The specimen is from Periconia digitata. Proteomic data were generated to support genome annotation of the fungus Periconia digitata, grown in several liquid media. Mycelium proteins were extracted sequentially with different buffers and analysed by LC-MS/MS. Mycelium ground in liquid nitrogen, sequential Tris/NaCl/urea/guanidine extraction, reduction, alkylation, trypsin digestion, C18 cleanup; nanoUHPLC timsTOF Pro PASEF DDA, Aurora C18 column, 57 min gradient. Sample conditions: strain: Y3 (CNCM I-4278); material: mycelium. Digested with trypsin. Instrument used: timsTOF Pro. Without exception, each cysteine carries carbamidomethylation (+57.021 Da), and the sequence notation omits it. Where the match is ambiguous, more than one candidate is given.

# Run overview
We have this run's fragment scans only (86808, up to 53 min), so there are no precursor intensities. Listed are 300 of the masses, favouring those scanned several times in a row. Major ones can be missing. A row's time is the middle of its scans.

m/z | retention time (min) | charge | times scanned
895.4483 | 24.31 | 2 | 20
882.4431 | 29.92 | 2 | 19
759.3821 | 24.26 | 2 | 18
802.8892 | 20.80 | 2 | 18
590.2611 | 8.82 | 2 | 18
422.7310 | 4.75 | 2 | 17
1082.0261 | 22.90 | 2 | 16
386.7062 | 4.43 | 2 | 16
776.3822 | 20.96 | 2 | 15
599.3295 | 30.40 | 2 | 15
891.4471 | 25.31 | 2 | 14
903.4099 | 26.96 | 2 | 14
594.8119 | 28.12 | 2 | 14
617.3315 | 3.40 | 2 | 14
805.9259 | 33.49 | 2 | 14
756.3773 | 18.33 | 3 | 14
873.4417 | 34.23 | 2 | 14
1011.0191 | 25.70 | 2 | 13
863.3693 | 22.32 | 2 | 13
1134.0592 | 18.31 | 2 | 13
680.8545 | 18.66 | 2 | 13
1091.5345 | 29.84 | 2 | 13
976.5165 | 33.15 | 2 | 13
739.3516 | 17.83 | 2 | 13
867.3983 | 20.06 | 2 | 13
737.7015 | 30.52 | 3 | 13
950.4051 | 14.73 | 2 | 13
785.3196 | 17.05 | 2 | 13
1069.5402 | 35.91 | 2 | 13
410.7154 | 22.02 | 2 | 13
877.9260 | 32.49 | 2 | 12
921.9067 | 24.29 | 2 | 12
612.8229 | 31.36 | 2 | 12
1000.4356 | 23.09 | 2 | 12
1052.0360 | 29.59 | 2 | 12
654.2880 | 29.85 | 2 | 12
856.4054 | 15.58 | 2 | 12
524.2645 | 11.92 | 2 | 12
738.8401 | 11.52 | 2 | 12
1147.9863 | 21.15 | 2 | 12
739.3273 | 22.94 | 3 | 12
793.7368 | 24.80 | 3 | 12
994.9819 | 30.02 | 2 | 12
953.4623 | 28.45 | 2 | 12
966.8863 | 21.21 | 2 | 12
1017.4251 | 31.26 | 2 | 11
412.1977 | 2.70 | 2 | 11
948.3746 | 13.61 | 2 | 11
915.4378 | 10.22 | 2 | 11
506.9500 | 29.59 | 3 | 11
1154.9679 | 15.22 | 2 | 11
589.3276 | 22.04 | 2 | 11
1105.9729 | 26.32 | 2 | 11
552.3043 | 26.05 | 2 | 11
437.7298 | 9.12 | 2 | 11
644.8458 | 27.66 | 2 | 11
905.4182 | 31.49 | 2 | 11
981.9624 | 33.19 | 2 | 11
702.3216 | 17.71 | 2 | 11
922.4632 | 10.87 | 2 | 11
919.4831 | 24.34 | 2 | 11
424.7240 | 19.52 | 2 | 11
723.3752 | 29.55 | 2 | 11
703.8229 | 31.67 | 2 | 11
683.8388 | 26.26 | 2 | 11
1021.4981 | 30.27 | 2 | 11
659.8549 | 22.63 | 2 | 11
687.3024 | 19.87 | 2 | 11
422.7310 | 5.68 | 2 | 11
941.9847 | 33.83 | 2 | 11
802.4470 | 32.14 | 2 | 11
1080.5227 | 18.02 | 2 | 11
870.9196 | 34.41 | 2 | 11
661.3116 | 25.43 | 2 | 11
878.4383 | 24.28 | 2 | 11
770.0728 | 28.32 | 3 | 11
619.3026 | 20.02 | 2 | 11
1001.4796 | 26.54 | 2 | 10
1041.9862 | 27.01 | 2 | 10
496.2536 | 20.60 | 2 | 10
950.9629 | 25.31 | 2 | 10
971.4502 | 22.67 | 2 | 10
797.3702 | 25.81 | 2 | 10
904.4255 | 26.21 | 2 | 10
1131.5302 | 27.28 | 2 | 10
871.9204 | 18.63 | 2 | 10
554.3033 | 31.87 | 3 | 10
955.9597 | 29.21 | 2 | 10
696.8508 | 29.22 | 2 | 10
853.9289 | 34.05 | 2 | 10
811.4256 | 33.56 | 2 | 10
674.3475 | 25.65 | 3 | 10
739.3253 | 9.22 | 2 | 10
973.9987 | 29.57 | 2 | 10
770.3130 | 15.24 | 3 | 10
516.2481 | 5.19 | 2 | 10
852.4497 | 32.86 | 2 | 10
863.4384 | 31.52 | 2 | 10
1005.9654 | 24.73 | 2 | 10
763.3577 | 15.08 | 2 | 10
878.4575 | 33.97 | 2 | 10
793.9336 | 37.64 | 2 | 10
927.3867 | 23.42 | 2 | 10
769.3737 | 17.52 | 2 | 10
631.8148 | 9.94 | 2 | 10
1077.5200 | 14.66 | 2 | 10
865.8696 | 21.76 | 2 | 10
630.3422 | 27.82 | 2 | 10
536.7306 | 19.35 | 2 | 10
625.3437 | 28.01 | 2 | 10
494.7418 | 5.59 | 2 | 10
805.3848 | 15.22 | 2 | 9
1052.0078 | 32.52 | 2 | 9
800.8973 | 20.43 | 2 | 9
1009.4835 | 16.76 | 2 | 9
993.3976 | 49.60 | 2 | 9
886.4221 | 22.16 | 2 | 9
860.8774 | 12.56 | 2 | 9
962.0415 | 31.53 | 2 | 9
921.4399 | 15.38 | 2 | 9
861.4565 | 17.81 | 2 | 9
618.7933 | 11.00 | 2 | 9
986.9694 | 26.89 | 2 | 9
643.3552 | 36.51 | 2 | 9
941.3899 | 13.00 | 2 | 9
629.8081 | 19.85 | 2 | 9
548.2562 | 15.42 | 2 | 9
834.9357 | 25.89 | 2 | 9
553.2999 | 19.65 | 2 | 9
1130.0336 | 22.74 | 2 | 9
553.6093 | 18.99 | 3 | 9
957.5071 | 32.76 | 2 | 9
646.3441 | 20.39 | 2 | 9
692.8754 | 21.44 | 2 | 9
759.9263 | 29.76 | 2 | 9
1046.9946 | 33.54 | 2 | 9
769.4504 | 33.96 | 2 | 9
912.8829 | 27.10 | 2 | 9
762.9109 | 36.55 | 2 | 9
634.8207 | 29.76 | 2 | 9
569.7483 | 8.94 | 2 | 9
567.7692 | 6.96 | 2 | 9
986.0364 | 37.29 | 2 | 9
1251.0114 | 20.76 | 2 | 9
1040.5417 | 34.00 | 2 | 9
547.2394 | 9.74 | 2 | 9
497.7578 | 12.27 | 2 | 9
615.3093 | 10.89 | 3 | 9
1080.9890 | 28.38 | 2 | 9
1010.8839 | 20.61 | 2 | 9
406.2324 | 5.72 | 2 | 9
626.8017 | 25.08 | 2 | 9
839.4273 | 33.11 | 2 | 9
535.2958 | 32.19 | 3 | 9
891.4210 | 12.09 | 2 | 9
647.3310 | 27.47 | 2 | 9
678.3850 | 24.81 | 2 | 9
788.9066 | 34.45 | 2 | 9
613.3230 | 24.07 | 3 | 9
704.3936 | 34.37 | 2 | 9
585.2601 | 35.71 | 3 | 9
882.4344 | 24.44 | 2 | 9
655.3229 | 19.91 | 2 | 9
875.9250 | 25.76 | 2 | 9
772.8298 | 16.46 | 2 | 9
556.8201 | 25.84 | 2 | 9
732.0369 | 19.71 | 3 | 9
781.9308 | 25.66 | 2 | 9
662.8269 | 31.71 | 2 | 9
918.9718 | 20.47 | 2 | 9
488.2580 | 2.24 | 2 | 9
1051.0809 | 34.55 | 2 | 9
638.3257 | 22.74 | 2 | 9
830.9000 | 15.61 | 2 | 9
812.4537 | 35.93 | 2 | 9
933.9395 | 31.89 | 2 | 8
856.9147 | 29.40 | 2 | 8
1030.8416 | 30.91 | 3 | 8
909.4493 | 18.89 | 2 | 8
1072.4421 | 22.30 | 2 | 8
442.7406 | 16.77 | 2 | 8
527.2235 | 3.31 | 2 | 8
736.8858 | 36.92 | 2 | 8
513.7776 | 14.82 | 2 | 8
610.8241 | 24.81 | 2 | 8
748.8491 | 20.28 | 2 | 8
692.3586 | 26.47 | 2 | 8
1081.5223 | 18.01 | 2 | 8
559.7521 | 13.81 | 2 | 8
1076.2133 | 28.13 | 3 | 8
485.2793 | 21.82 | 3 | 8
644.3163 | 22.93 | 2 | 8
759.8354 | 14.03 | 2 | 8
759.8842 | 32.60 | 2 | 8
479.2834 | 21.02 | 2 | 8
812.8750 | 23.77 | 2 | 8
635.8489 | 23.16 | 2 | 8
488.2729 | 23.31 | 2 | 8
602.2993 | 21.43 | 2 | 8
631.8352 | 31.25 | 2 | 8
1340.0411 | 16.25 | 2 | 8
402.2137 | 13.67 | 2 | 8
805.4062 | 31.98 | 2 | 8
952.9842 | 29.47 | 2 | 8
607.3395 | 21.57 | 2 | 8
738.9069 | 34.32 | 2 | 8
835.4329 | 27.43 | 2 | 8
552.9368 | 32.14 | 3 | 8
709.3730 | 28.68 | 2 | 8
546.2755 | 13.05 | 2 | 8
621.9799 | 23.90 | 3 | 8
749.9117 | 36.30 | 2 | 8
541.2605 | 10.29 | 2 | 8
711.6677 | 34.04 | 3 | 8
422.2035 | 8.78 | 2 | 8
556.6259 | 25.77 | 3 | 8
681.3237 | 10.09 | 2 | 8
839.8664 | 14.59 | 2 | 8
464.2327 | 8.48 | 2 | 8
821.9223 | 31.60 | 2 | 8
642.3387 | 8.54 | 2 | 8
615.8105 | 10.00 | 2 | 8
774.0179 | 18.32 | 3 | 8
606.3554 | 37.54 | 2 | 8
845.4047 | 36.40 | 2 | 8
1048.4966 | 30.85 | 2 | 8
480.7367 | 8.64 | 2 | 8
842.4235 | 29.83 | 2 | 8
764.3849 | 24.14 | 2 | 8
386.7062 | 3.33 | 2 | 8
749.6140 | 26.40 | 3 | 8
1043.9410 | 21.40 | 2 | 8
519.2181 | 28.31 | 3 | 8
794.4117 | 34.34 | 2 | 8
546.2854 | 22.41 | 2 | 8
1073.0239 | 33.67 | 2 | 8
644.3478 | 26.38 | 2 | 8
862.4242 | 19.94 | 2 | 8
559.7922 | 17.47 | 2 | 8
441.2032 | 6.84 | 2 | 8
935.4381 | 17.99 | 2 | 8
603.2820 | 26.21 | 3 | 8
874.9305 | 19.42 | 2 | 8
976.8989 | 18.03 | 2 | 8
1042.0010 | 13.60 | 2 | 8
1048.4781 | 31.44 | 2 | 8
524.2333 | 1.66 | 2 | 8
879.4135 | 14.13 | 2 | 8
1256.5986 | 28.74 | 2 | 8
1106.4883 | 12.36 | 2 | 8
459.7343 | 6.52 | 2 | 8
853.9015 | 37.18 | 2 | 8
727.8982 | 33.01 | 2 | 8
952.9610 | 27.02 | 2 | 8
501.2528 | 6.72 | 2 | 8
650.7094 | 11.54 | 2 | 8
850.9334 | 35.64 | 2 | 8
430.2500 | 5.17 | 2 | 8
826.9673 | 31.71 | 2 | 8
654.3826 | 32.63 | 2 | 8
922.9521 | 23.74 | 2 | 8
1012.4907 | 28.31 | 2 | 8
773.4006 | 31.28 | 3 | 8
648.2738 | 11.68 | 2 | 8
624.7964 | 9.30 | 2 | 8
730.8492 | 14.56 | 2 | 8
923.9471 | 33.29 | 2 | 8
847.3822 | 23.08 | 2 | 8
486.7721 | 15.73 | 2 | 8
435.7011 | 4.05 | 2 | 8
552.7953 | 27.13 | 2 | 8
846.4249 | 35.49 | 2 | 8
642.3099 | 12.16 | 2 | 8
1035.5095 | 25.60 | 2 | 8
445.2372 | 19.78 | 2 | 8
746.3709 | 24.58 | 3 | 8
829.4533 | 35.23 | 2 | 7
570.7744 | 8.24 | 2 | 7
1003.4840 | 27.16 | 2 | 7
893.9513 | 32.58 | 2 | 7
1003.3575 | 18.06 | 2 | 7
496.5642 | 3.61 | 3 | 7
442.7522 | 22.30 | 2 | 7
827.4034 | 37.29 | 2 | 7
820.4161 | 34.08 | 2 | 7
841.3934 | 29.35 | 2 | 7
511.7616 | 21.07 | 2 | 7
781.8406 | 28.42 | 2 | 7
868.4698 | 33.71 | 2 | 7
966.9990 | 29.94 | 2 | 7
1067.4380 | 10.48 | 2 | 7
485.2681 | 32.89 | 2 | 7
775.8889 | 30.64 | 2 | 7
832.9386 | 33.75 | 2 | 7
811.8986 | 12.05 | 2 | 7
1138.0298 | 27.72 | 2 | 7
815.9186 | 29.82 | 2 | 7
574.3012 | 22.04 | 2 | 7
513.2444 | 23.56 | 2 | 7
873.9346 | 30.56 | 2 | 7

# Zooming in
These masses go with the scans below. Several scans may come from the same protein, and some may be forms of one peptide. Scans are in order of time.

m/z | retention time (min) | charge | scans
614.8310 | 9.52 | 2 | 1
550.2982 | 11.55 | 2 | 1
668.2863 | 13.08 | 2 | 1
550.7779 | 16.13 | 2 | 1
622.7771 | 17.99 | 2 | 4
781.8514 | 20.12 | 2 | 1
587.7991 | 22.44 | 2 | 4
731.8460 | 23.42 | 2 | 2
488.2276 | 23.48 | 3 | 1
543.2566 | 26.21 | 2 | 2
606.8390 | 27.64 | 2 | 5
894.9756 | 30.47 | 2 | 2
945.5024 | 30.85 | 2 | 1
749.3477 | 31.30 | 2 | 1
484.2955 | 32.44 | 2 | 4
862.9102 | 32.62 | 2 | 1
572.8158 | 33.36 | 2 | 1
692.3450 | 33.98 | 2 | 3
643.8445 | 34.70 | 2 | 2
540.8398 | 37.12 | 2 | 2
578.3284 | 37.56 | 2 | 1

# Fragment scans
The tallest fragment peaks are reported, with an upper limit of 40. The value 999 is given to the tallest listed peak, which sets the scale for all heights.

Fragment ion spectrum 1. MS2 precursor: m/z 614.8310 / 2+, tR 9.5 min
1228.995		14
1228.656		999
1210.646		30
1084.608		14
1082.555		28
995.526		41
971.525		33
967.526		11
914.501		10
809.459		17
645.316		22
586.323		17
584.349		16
Shortlist:
1. GSLGLRPQGESK: 0.99
Source protein: Non-heme halogenase (PDIGIT_LOCUS13718, A0A9W4UPH7)
Fragment assignments: parent at 1228.656; b10 at 995.526; y9 at 971.525; b11 at 1082.555; y6 at 645.316; y11^2 at 586.323; b8 at 809.459; b6 at 584.349; y10 at 1084.608; a10 at 967.526; y8 at 914.501

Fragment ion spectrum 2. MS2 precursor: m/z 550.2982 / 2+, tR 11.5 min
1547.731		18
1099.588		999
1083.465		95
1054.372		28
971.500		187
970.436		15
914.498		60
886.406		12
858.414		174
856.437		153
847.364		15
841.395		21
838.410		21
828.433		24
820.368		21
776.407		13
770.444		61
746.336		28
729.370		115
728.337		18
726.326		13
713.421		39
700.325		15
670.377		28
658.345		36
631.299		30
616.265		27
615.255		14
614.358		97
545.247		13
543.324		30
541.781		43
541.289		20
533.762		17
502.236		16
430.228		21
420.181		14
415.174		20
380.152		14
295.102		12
Shortlist:
1. KLEALDGEPK: 0.99
Source protein: Non-heme halogenase (PDIGIT_LOCUS13718, A0A9W4UPH7)
Fragment assignments: parent at 1099.588; y9 at 971.500; y8 at 858.414; b8 at 856.437; y7 at 729.370; parent-17^2 at 541.781; y6 at 658.345; b6 at 670.377; y8-17 at 841.395; y4 at 430.228; parent-18^2 at 541.289; y5 at 545.247

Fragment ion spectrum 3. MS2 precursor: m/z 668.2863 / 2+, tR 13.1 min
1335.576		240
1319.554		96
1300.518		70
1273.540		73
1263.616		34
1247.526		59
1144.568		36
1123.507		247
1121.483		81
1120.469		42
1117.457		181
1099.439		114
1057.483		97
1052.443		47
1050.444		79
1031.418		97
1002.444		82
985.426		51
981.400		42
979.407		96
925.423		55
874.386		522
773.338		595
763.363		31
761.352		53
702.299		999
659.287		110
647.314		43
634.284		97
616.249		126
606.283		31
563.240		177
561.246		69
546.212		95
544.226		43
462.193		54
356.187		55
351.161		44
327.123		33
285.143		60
Shortlist:
1. AFDQTAPEDADR: 0.90
Source protein: Non-heme halogenase (PDIGIT_LOCUS13718, A0A9W4UPH7)
Fragment assignments: y6 at 702.299; y7 at 773.338; y8 at 874.386; parent at 1335.576; y10 at 1117.457; b5 at 563.240; y10-18 at 1099.439; parent-18^2 at 659.287; b6 at 634.284; b5-17 at 546.212; y9 at 1002.444; y11-17 at 1247.526; b4 at 462.193; y9-17 at 985.426; a6 at 606.283

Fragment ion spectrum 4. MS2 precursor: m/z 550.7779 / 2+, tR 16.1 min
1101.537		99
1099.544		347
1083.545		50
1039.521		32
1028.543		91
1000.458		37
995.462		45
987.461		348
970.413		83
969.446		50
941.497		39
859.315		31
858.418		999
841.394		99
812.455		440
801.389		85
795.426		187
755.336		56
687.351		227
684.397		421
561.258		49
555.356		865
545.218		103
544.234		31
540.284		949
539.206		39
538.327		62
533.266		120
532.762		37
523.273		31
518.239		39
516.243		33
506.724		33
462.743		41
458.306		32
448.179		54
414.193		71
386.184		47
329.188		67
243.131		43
Shortlist:
1. IEGNFPNPGR: 0.99
Source protein: Non-heme halogenase (PDIGIT_LOCUS13718, A0A9W4UPH7)
Fragment assignments: y8 at 858.418; y5 at 540.284; y9 at 987.461; y6 at 687.351; a5 at 533.266; y8-17 at 841.394; y7 at 801.389; y9-17 at 970.413; b4 at 414.193; y3 at 329.188; b7-17 at 755.336; int(EGNF) at 448.179; y9-18 at 969.446; b5 at 561.258; b2 at 243.131; b5-17 at 544.234
Probable second peptide in the scan: ASEQEPLLGR/2 at m/z 550.28, with y4 at 458.306; y5 at 555.356; y6 at 684.397; y7 at 812.455; y8 at 941.497

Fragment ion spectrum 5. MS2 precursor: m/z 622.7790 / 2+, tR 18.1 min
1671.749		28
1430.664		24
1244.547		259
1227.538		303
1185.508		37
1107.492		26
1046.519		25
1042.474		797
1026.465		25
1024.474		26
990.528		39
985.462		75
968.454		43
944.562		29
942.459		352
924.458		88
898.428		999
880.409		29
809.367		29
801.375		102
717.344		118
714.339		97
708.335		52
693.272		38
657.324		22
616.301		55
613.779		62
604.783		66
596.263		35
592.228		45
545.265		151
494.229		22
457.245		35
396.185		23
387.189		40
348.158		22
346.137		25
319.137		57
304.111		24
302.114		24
Shortlist:
1. AMGSPSGAEFYK: 0.99
Source protein: Non-heme halogenase (PDIGIT_LOCUS13718, A0A9W4UPH7)
Fragment assignments: y8 at 898.428; y10 at 1042.474; y7 at 801.375; y6 at 714.339; y9 at 985.462; parent-18^2 at 613.779; y3 at 457.245; y8-18 at 880.409; y10-18 at 1024.474; y5 at 657.324

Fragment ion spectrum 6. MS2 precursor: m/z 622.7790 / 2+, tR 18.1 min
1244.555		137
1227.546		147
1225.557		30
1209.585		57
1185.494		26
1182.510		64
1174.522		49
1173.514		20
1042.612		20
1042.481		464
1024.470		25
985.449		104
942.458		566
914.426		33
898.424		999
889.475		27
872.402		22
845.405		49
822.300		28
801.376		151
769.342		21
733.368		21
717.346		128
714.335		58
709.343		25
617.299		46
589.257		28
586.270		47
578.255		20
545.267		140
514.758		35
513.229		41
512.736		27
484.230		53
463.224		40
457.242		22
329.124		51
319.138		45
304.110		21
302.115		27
Same precursor as scan 5 and at about the same time. Shared peaks include that scan's y3, y6, y7, y8, y9 and y10.
Shortlist:
1. AMGSPSGAEFYK: 0.99
Source protein: Non-heme halogenase (PDIGIT_LOCUS13718, A0A9W4UPH7)
Fragment assignments: y8 at 898.424; y10 at 1042.481; y7 at 801.376; parent at 1244.555; y9 at 985.449; y6 at 714.335; y9-18^2 at 484.230; b4-18 at 329.124; y10-17^2 at 513.229; int(PSGAEF) at 589.257; y10-18^2 at 512.736; y10-18 at 1024.470; y3 at 457.242; y11 at 1173.514; y11-18^2 at 578.255

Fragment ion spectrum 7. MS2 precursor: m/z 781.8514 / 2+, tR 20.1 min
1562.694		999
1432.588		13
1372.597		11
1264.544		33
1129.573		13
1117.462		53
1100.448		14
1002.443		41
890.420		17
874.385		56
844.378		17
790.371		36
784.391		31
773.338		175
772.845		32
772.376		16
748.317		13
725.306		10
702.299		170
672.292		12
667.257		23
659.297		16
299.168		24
Against scan 3, the neutral mass is about 227.13 Da heavier. Shared peaks include scan 3's y6, y7, y8, y9 and y10. Shifted by that mass: that scan's b5 to 790.371 (b7 here).
Shortlist:
1. LNAFDQTAPEDADR: 0.99
Source protein: Non-heme halogenase (PDIGIT_LOCUS13718, A0A9W4UPH7)
Fragment assignments: parent at 1562.694; y7 at 773.338; y6 at 702.299; y8 at 874.385; y10 at 1117.462; y9 at 1002.443; b7 at 790.371; y11 at 1264.544; parent-18^2 at 772.845; b3 at 299.168; b8-17 at 844.378; y12-18^2 at 659.297; y10-17 at 1100.448; y13-17 at 1432.588; b6-17 at 672.292; y13^2 at 725.306

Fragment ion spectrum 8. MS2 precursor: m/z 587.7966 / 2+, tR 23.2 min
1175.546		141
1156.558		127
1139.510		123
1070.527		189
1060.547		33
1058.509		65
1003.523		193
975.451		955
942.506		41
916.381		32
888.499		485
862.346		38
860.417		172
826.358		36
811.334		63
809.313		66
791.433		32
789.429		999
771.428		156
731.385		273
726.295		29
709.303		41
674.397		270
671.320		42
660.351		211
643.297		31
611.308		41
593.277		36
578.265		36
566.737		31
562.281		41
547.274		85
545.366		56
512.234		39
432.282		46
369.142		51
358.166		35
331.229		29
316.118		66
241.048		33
Shortlist:
1. NGDVDELTAIK: 0.99
Source protein: Non-heme halogenase (PDIGIT_LOCUS13718, A0A9W4UPH7)
Fragment assignments: y7 at 789.429; y8 at 888.499; y6 at 674.397; y9 at 1003.523; y7-18 at 771.428; y5 at 545.366; b4-17 at 369.142; y4 at 432.282; b8-18 at 826.358; y10 at 1060.547; b7-17 at 726.295; y3 at 331.229

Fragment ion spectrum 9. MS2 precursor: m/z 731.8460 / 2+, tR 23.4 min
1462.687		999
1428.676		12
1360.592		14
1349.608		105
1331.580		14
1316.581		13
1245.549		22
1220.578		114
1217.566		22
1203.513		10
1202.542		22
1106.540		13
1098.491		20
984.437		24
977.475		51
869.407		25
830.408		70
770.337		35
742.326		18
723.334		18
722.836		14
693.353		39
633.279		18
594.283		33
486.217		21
Shortlist:
1. IEDQFHVDNFAK: 0.99
Source protein: Non-heme halogenase (PDIGIT_LOCUS13718, A0A9W4UPH7)
Fragment assignments: parent at 1462.687; y10 at 1220.578; y11 at 1349.608; y7 at 830.408; y8 at 977.475; y6 at 693.353; b6 at 770.337; y5 at 594.283; b7 at 869.407; b8 at 984.437; y10-18 at 1202.542; b10 at 1245.549; b4 at 486.217; b9 at 1098.491; b5 at 633.279; parent-17^2 at 723.334; parent-18^2 at 722.836; y11-18 at 1331.580; b11 at 1316.581

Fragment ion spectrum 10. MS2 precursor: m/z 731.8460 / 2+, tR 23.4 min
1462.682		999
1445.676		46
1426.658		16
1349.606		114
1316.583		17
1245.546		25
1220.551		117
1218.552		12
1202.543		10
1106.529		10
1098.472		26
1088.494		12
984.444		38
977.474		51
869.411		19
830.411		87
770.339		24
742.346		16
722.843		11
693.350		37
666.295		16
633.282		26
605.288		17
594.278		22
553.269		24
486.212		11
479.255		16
Same precursor as scan 9 and at about the same time. Shared peaks include that scan's b10, b11, y5, y6, y7, y8, y10 and y11.
Shortlist:
1. IEDQFHVDNFAK: 0.99
Source protein: Non-heme halogenase (PDIGIT_LOCUS13718, A0A9W4UPH7)
Fragment assignments: parent at 1462.682; y10 at 1220.551; y11 at 1349.606; y7 at 830.411; y8 at 977.474; b8 at 984.444; y6 at 693.350; b9 at 1098.472; b5 at 633.282; b10 at 1245.546; b6 at 770.339; y9^2 at 553.269; y5 at 594.278; b7 at 869.411; b11 at 1316.583; a5 at 605.288; y11-18^2 at 666.295; y4 at 479.255; a6 at 742.346; y9-17 at 1088.494; b4 at 486.212; parent-18^2 at 722.843; y10-18 at 1202.543

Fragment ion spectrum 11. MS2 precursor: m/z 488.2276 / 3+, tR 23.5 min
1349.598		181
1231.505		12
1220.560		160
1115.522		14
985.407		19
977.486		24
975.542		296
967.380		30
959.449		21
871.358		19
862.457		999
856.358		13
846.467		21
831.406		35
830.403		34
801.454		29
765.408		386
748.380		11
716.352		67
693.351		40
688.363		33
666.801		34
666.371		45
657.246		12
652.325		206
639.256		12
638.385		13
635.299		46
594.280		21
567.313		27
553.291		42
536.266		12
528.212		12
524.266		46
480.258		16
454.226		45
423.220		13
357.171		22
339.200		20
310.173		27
The same neutral mass as scan 9, in a different charge state and at about the same time. Recurring here: that scan's y5, y6, y7, y8, y10 and y11.
Shortlist:
1. IEDQFHVDNFAK: 0.98
Source protein: Non-heme halogenase (PDIGIT_LOCUS13718, A0A9W4UPH7)
Fragment assignments: y11 at 1349.598; y10 at 1220.560; y6 at 693.351; y7 iso1 at 831.406; y11-17^2 at 666.801; y7 at 830.403; y8 at 977.486; y8-18 at 959.449; y5 at 594.280

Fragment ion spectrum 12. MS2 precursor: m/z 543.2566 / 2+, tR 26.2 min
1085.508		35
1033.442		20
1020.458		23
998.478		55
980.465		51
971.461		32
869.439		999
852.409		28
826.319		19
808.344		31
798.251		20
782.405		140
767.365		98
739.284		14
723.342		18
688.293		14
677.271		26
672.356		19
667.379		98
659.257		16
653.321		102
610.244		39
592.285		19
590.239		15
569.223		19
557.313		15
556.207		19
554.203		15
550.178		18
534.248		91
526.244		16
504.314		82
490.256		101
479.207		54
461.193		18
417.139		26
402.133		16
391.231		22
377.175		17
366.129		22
Shortlist:
1. SESDYLMLK: 0.99
Source protein: Non-heme halogenase (PDIGIT_LOCUS13718, A0A9W4UPH7)
Fragment assignments: y7 at 869.439; y6 at 782.405; y5 at 667.379; parent-18^2 at 534.248; y4 at 504.314; y8 at 998.478; int(SDYL) at 479.207; y8-18 at 980.465; parent at 1085.508; y7-17 at 852.409; b6-18 at 677.271; int(SDY) at 366.129; y3 at 391.231; b7 at 826.319

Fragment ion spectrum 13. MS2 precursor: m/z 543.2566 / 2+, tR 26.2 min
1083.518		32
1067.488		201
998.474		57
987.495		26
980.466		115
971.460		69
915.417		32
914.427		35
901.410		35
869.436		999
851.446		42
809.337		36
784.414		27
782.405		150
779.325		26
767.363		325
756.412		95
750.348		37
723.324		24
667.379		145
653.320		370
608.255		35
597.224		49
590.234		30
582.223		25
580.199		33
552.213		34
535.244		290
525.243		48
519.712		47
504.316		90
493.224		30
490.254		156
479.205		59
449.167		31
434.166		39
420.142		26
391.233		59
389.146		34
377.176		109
The same precursor as scan 12 and at about the same time. Recurring here: scan 12's y3, y4, y5, y6, y7 and y8.
Shortlist:
1. SESDYLMLK: 0.99
Source protein: Non-heme halogenase (PDIGIT_LOCUS13718, A0A9W4UPH7)
Fragment assignments: y7 at 869.436; y6 at 782.405; y5 at 667.379; y8-18 at 980.466; y4 at 504.316; y3 at 391.233; y8 at 998.474

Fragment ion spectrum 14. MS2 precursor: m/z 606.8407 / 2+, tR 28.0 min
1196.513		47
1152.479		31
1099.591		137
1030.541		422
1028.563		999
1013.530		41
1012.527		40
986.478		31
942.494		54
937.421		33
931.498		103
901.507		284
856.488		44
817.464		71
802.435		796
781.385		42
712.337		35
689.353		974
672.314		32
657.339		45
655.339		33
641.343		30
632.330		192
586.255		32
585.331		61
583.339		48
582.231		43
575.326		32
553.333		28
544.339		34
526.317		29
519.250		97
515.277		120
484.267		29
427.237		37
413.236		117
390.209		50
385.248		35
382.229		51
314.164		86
Shortlist:
1. LAPNCLNIIGK: 0.75
Source protein: Non-heme halogenase (PDIGIT_LOCUS13718, A0A9W4UPH7), if the peptide is right
Fragment assignments: y9 at 1028.563; y10 at 1099.591; y8 at 931.498; y7 at 817.464; y5 at 544.339
Probable second peptide in the scan: AIEVLGIEQSR/2 at m/z 607.84, with y3 at 390.209; b4 at 413.236; y4 at 519.250; y6 at 689.353; y7 at 802.435; y8 at 901.507

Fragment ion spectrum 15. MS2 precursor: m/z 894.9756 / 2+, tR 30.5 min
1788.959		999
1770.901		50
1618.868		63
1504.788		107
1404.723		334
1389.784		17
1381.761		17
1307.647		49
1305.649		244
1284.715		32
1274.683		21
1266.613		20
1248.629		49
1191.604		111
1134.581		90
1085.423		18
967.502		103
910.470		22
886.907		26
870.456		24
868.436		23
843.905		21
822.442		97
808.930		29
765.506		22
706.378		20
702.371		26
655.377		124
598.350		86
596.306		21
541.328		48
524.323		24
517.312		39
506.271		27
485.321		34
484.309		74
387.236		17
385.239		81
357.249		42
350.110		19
Shortlist:
1. TALVVGGGPAGSYAASALAR: 0.90
Source protein: Non-heme halogenase (PDIGIT_LOCUS13718, A0A9W4UPH7)
Fragment assignments: parent at 1788.959; y16 at 1404.723; y15 at 1305.649; b8 at 655.377; y13 at 1191.604; b12 at 967.502; y8 at 822.442; y12 at 1134.581; b7 at 598.350; b4 at 385.239; b5 at 484.309; y14 at 1248.629; b6 at 541.328; a4 at 357.249; y5 at 517.312; y18^2 at 808.930; y13^2 at 596.306

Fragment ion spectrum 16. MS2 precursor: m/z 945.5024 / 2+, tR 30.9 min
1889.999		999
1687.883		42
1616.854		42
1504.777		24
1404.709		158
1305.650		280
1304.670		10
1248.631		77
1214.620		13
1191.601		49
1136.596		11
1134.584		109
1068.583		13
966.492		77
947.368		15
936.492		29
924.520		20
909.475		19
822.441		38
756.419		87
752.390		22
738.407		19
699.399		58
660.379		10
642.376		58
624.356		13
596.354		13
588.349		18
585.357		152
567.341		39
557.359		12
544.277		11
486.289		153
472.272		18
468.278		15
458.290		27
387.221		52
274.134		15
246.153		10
Relative to scan 15, the neutral mass is about 101.05 Da heavier. Shared peaks include that scan's y8, y12, y13, y14, y15 and y16. Shifted by that mass: that scan's b4 to 486.289 (b5 here), b5 to 585.357 (b6 here), b6 to 642.376 (b7 here), b7 to 699.399 (b8 here), b8 to 756.419 (b9 here).
Shortlist:
1. TTALVVGGGPAGSYAASALAR: 0.99
Source protein: Non-heme halogenase (PDIGIT_LOCUS13718, A0A9W4UPH7)
Fragment assignments: parent at 1889.999; y15 at 1305.650; y16 at 1404.709; b5 at 486.289; b6 at 585.357; y12 at 1134.584; b9 at 756.419; y14 at 1248.631; y10 at 966.492; b8 at 699.399; b7 at 642.376; b4 at 387.221; y13 at 1191.601; y18 at 1616.854; y19 at 1687.883; b6-18 at 567.341; y8 at 822.441; parent-18^2 at 936.492; y17^2 at 752.390; b11 at 924.520; b9-18 at 738.407; y9 at 909.475; y6 at 588.349; b3 at 274.134; b5-18 at 468.278; b7-18 at 624.356; a6 at 557.359; y2 at 246.153

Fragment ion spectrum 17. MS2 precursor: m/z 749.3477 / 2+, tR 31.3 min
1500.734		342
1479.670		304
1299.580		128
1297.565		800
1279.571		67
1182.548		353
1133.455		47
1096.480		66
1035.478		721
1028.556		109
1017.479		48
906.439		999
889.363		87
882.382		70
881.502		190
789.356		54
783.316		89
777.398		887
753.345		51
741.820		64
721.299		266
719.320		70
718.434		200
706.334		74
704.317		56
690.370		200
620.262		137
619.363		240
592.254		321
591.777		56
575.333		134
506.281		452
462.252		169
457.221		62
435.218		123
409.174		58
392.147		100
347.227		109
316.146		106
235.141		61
Shortlist:
1. SIDFEESDLDLSK: 0.99
Source protein: Non-heme halogenase (PDIGIT_LOCUS13718, A0A9W4UPH7)
Fragment assignments: y8 at 906.439; y7 at 777.398; y11 at 1297.565; y9 at 1035.478; y10 at 1182.548; b5 at 592.254; b6 at 721.299; y6 at 690.370; y4 at 462.252; y5 at 575.333; y3 at 347.227; b3 at 316.146; y11-18 at 1279.571; y10^2 at 591.777; y9-18 at 1017.479; b10-18 at 1133.455

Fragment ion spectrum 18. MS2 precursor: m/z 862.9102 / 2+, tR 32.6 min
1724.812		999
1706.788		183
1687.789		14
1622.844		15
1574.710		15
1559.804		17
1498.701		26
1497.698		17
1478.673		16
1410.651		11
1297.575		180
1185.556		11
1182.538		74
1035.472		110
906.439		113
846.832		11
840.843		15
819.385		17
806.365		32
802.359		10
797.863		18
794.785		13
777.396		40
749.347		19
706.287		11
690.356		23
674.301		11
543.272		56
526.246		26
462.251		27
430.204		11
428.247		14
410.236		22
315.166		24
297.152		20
Compared with scan 17, this peptide measures about 227.12 Da heavier. Recurring here: scan 17's y4, y7, y8, y10 and y11. Moved by the same mass: scan 17's b3 to 543.272 (b5 here), b5 to 819.385 (b7 here).
Shortlist:
1. INSIDFEESDLDLSK: 0.99
Source protein: Non-heme halogenase (PDIGIT_LOCUS13718, A0A9W4UPH7)
Fragment assignments: parent at 1724.812; y11 at 1297.575; y8 at 906.439; b9 at 1035.472; y10 at 1182.538; b5 at 543.272; y7 at 777.396; y14^2 at 806.365; y4 at 462.251; y13 iso1 at 1498.701; b5-17 at 526.246; b3 at 315.166; b6 at 690.356; b4-18 at 410.236; b3-18 at 297.152; y13^2 at 749.347; y14-17^2 at 797.863; y13 at 1497.698; b7 at 819.385; b4 at 428.247; y12 at 1410.651; b7-17 at 802.359

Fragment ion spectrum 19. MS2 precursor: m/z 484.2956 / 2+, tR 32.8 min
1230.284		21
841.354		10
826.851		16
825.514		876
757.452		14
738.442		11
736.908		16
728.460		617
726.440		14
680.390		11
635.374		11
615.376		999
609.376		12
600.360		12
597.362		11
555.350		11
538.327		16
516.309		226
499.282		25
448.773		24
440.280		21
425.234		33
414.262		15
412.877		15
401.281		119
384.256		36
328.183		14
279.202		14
Shortlist:
1. AAPIVDLLR: 0.99
Source protein: Non-heme halogenase (PDIGIT_LOCUS13718, A0A9W4UPH7)
Fragment assignments: y5 at 615.376; y7 at 825.514; y6 at 728.460; y4 at 516.309; y3 at 401.281; y3-17 at 384.256; int(PIVD) at 425.234; y4-17 at 499.282; y8^2 at 448.773; int(IVD) at 328.183; b7 at 680.390; y5-18 at 597.362

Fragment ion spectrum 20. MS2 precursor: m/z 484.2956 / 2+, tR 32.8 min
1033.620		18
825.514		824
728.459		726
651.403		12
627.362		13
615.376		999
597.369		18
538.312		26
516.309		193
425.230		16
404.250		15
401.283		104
Same precursor as scan 19 and at about the same time. Shared peaks include scan 19's y3, y4, y5, y6 and y7.
Shortlist:
1. AAPIVDLLR: 0.99
Source protein: Non-heme halogenase (PDIGIT_LOCUS13718, A0A9W4UPH7)
Fragment assignments: y5 at 615.376; y7 at 825.514; y6 at 728.459; y4 at 516.309; y3 at 401.283; y5-18 at 597.369; y7-18^2 at 404.250; int(PIVDLL) at 651.403

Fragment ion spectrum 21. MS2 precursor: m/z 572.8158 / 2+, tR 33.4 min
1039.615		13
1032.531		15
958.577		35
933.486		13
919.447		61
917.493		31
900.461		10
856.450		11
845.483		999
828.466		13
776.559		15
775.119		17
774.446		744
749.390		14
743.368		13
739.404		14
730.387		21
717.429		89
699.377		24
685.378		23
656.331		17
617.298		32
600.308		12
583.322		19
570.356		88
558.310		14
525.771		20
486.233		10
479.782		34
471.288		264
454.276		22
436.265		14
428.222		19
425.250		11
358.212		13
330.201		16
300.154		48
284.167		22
Shortlist:
1. DAIAGFVPNLK: 0.99
Source protein: Non-heme halogenase (PDIGIT_LOCUS13718, A0A9W4UPH7)
Fragment assignments: y8 at 845.483; y7 at 774.446; y4 at 471.288; y6 at 717.429; y5 at 570.356; b3 at 300.154; y9 at 958.577; y9^2 at 479.782; b5 at 428.222; b7-18 at 656.331; y8-17 at 828.466

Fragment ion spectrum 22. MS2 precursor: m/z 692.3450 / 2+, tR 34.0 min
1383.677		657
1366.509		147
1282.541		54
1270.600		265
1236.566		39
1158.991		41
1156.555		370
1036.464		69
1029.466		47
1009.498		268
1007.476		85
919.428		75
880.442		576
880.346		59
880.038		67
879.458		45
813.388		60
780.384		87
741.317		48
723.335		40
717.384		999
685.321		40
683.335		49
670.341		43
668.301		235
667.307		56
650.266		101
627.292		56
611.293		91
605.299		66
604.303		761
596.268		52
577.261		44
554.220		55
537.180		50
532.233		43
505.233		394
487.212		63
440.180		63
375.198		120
Shortlist:
1. INFEYLVDASGR: 0.99
Source protein: Non-heme halogenase (PDIGIT_LOCUS13718, A0A9W4UPH7)
Fragment assignments: y7 at 717.384; y6 at 604.303; parent at 1383.677; y8 at 880.442; y5 at 505.233; y10 at 1156.555; y9 at 1009.498; y11 at 1270.600; b3 at 375.198; b5-17 at 650.266; b6 at 780.384; b4-17 at 487.212; int(FEY) at 440.180; y11-17^2 at 627.292; b5 at 667.307; int(NFEY) at 554.220; parent-18^2 at 683.335; b7 at 879.458

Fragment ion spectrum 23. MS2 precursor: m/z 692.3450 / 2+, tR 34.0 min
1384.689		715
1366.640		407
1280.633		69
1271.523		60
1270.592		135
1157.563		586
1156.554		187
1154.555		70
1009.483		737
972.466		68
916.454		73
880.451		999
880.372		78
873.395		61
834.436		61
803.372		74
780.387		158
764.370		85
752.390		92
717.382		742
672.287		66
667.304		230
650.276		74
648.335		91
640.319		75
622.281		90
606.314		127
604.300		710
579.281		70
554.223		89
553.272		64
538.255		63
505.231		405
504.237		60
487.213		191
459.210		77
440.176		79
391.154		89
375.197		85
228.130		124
The same precursor as scan 22 and at about the same time. Recurring here: scan 22's b6, y5, y6, y7, y8, y9, y10 and y11.
Shortlist:
1. INFEYLVDASGR: 0.99
Source protein: Non-heme halogenase (PDIGIT_LOCUS13718, A0A9W4UPH7)
Fragment assignments: y8 at 880.451; y7 at 717.382; y9 at 1009.483; y6 at 604.300; y5 at 505.231; b5 at 667.304; b4-17 at 487.213; y10 at 1156.554; b6 at 780.387; y11 at 1270.592; b2 at 228.130; a6 at 752.390; int(NFE) at 391.154; int(NFEY) at 554.223; b3 at 375.197; int(FEY) at 440.176; b5-17 at 650.276; b4 at 504.237

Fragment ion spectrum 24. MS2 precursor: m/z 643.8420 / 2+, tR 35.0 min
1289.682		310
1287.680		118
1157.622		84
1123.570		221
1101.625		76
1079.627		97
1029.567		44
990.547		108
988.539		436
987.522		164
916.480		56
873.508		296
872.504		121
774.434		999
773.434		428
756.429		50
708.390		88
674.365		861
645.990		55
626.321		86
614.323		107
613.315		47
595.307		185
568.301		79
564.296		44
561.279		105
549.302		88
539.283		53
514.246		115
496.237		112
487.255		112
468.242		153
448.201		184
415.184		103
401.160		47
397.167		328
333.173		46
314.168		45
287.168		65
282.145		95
Shortlist:
1. EGLDVVLLDADK: 0.99
Source protein: Non-heme halogenase (PDIGIT_LOCUS13718, A0A9W4UPH7)
Fragment assignments: y6 at 674.365; y7 at 773.434; b4-18 at 397.167; b6-18 at 595.307; y4 at 448.201; y9 at 987.522; y8 at 872.504; b5 at 514.246; b5-18 at 496.237; y5 at 561.279; b4 at 415.184; b3-18 at 282.145; b7-18 at 708.390; y11 at 1157.622; b6 at 613.315; y3 at 333.173; int(DVV) at 314.168

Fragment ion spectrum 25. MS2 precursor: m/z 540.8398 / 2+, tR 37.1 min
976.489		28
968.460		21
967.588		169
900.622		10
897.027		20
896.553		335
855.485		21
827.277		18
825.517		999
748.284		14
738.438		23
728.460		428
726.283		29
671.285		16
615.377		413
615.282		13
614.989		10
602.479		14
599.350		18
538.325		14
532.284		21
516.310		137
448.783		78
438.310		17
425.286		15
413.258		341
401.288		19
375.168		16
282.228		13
Against scan 19, the neutral mass is about 113.09 Da heavier. Recurring here: that scan's y3, y4, y5, y6, y7 and y8^2.
Shortlist:
1. LAAPIVDLLR: 0.99
Source protein: Non-heme halogenase (PDIGIT_LOCUS13718, A0A9W4UPH7)
Fragment assignments: y7 at 825.517; y6 at 728.460; y5 at 615.377; y7^2 at 413.258; y8 at 896.553; y9 at 967.588; y4 at 516.310; y8^2 at 448.783; y3 at 401.288

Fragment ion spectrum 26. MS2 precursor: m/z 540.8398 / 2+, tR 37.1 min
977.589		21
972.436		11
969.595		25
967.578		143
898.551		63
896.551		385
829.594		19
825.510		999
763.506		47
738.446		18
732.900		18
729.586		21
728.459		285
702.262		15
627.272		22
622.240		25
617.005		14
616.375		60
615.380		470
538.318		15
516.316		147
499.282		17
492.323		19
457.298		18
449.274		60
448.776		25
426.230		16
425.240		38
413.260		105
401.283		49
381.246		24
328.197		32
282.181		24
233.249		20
Same precursor as scan 25 and at about the same time. The peaks in common include scan 25's y4, y5, y6, y7, y7^2, y8, y8^2 and y9.
Shortlist:
1. LAAPIVDLLR: 0.99
Source protein: Non-heme halogenase (PDIGIT_LOCUS13718, A0A9W4UPH7)
Fragment assignments: y7 at 825.510; y5 at 615.380; y8 at 896.551; y6 at 728.459; y4 at 516.316; y9 at 967.578; y7^2 at 413.260; y3 at 401.283; y8^2 at 448.776; int(API) at 282.181; int(APIV) at 381.246; y4-17 at 499.282; int(PIVDL) at 538.318

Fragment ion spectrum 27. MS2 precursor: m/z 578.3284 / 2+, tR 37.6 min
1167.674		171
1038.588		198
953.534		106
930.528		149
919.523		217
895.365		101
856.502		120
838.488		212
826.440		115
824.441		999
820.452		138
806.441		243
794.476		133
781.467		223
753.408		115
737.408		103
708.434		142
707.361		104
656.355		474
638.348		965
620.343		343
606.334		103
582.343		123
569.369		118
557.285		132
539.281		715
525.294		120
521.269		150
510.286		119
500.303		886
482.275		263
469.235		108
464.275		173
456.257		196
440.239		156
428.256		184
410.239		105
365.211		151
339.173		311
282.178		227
Shortlist:
1. EAVGVTVPAITV: 0.99
Source protein: Non-heme halogenase (PDIGIT_LOCUS13718, A0A9W4UPH7)
Fragment assignments: b9 at 824.441; b7-18 at 638.348; y5 at 500.303; b6-18 at 539.281; b7 at 656.355; b9-18 at 806.441; int(PAI) at 282.178; y8-18 at 781.467; b10-18 at 919.523; y9-18 at 838.488; b11 at 1038.588; b6 at 557.285; y9 at 856.502; b8 at 753.408

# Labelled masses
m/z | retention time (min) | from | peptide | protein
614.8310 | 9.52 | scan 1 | GSLGLRPQGESK | Non-heme halogenase (A0A9W4UPH7)
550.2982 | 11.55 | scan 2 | KLEALDGEPK | Non-heme halogenase (A0A9W4UPH7)
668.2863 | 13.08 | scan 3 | AFDQTAPEDADR | Non-heme halogenase (A0A9W4UPH7)
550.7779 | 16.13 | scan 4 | IEGNFPNPGR | Non-heme halogenase (A0A9W4UPH7)
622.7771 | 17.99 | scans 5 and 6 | AMGSPSGAEFYK | Non-heme halogenase (A0A9W4UPH7)
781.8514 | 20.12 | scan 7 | LNAFDQTAPEDADR | Non-heme halogenase (A0A9W4UPH7)
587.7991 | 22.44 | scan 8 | NGDVDELTAIK | Non-heme halogenase (A0A9W4UPH7)
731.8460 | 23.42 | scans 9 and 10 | IEDQFHVDNFAK | Non-heme halogenase (A0A9W4UPH7)
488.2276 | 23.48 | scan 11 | IEDQFHVDNFAK | Non-heme halogenase (A0A9W4UPH7)
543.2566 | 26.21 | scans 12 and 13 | SESDYLMLK | Non-heme halogenase (A0A9W4UPH7)
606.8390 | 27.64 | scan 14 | LAPNCLNIIGK (uncertain) | Non-heme halogenase (A0A9W4UPH7), if the peptide is right
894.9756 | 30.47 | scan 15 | TALVVGGGPAGSYAASALAR | Non-heme halogenase (A0A9W4UPH7)
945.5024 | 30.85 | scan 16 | TTALVVGGGPAGSYAASALAR | Non-heme halogenase (A0A9W4UPH7)
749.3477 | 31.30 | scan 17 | SIDFEESDLDLSK | Non-heme halogenase (A0A9W4UPH7)
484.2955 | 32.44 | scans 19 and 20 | AAPIVDLLR | Non-heme halogenase (A0A9W4UPH7)
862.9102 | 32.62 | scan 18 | INSIDFEESDLDLSK | Non-heme halogenase (A0A9W4UPH7)
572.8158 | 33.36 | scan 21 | DAIAGFVPNLK | Non-heme halogenase (A0A9W4UPH7)
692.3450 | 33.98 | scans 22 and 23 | INFEYLVDASGR | Non-heme halogenase (A0A9W4UPH7)
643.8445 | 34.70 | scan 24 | EGLDVVLLDADK | Non-heme halogenase (A0A9W4UPH7)
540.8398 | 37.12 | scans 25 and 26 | LAAPIVDLLR | Non-heme halogenase (A0A9W4UPH7)
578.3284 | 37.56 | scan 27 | EAVGVTVPAITV | Non-heme halogenase (A0A9W4UPH7)

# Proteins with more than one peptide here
- Scans 1, 2, 3, 4, 5, 6, 7, 8, 9, 10, 11, 12, 13, 15, 16, 17, 18, 19, 20, 21, 22, 23, 24, 25, 26 and 27: 19 peptides of Non-heme halogenase (PDIGIT_LOCUS13718, A0A9W4UPH7). These scans cover residues 7-39, 108-116, 131-155, 172-183, 265-276, 354-364, 440-453, 457-466, 492-514, 516-527, 530-539 and 545-556 of its 556 residues. Scan 14 may belong here too.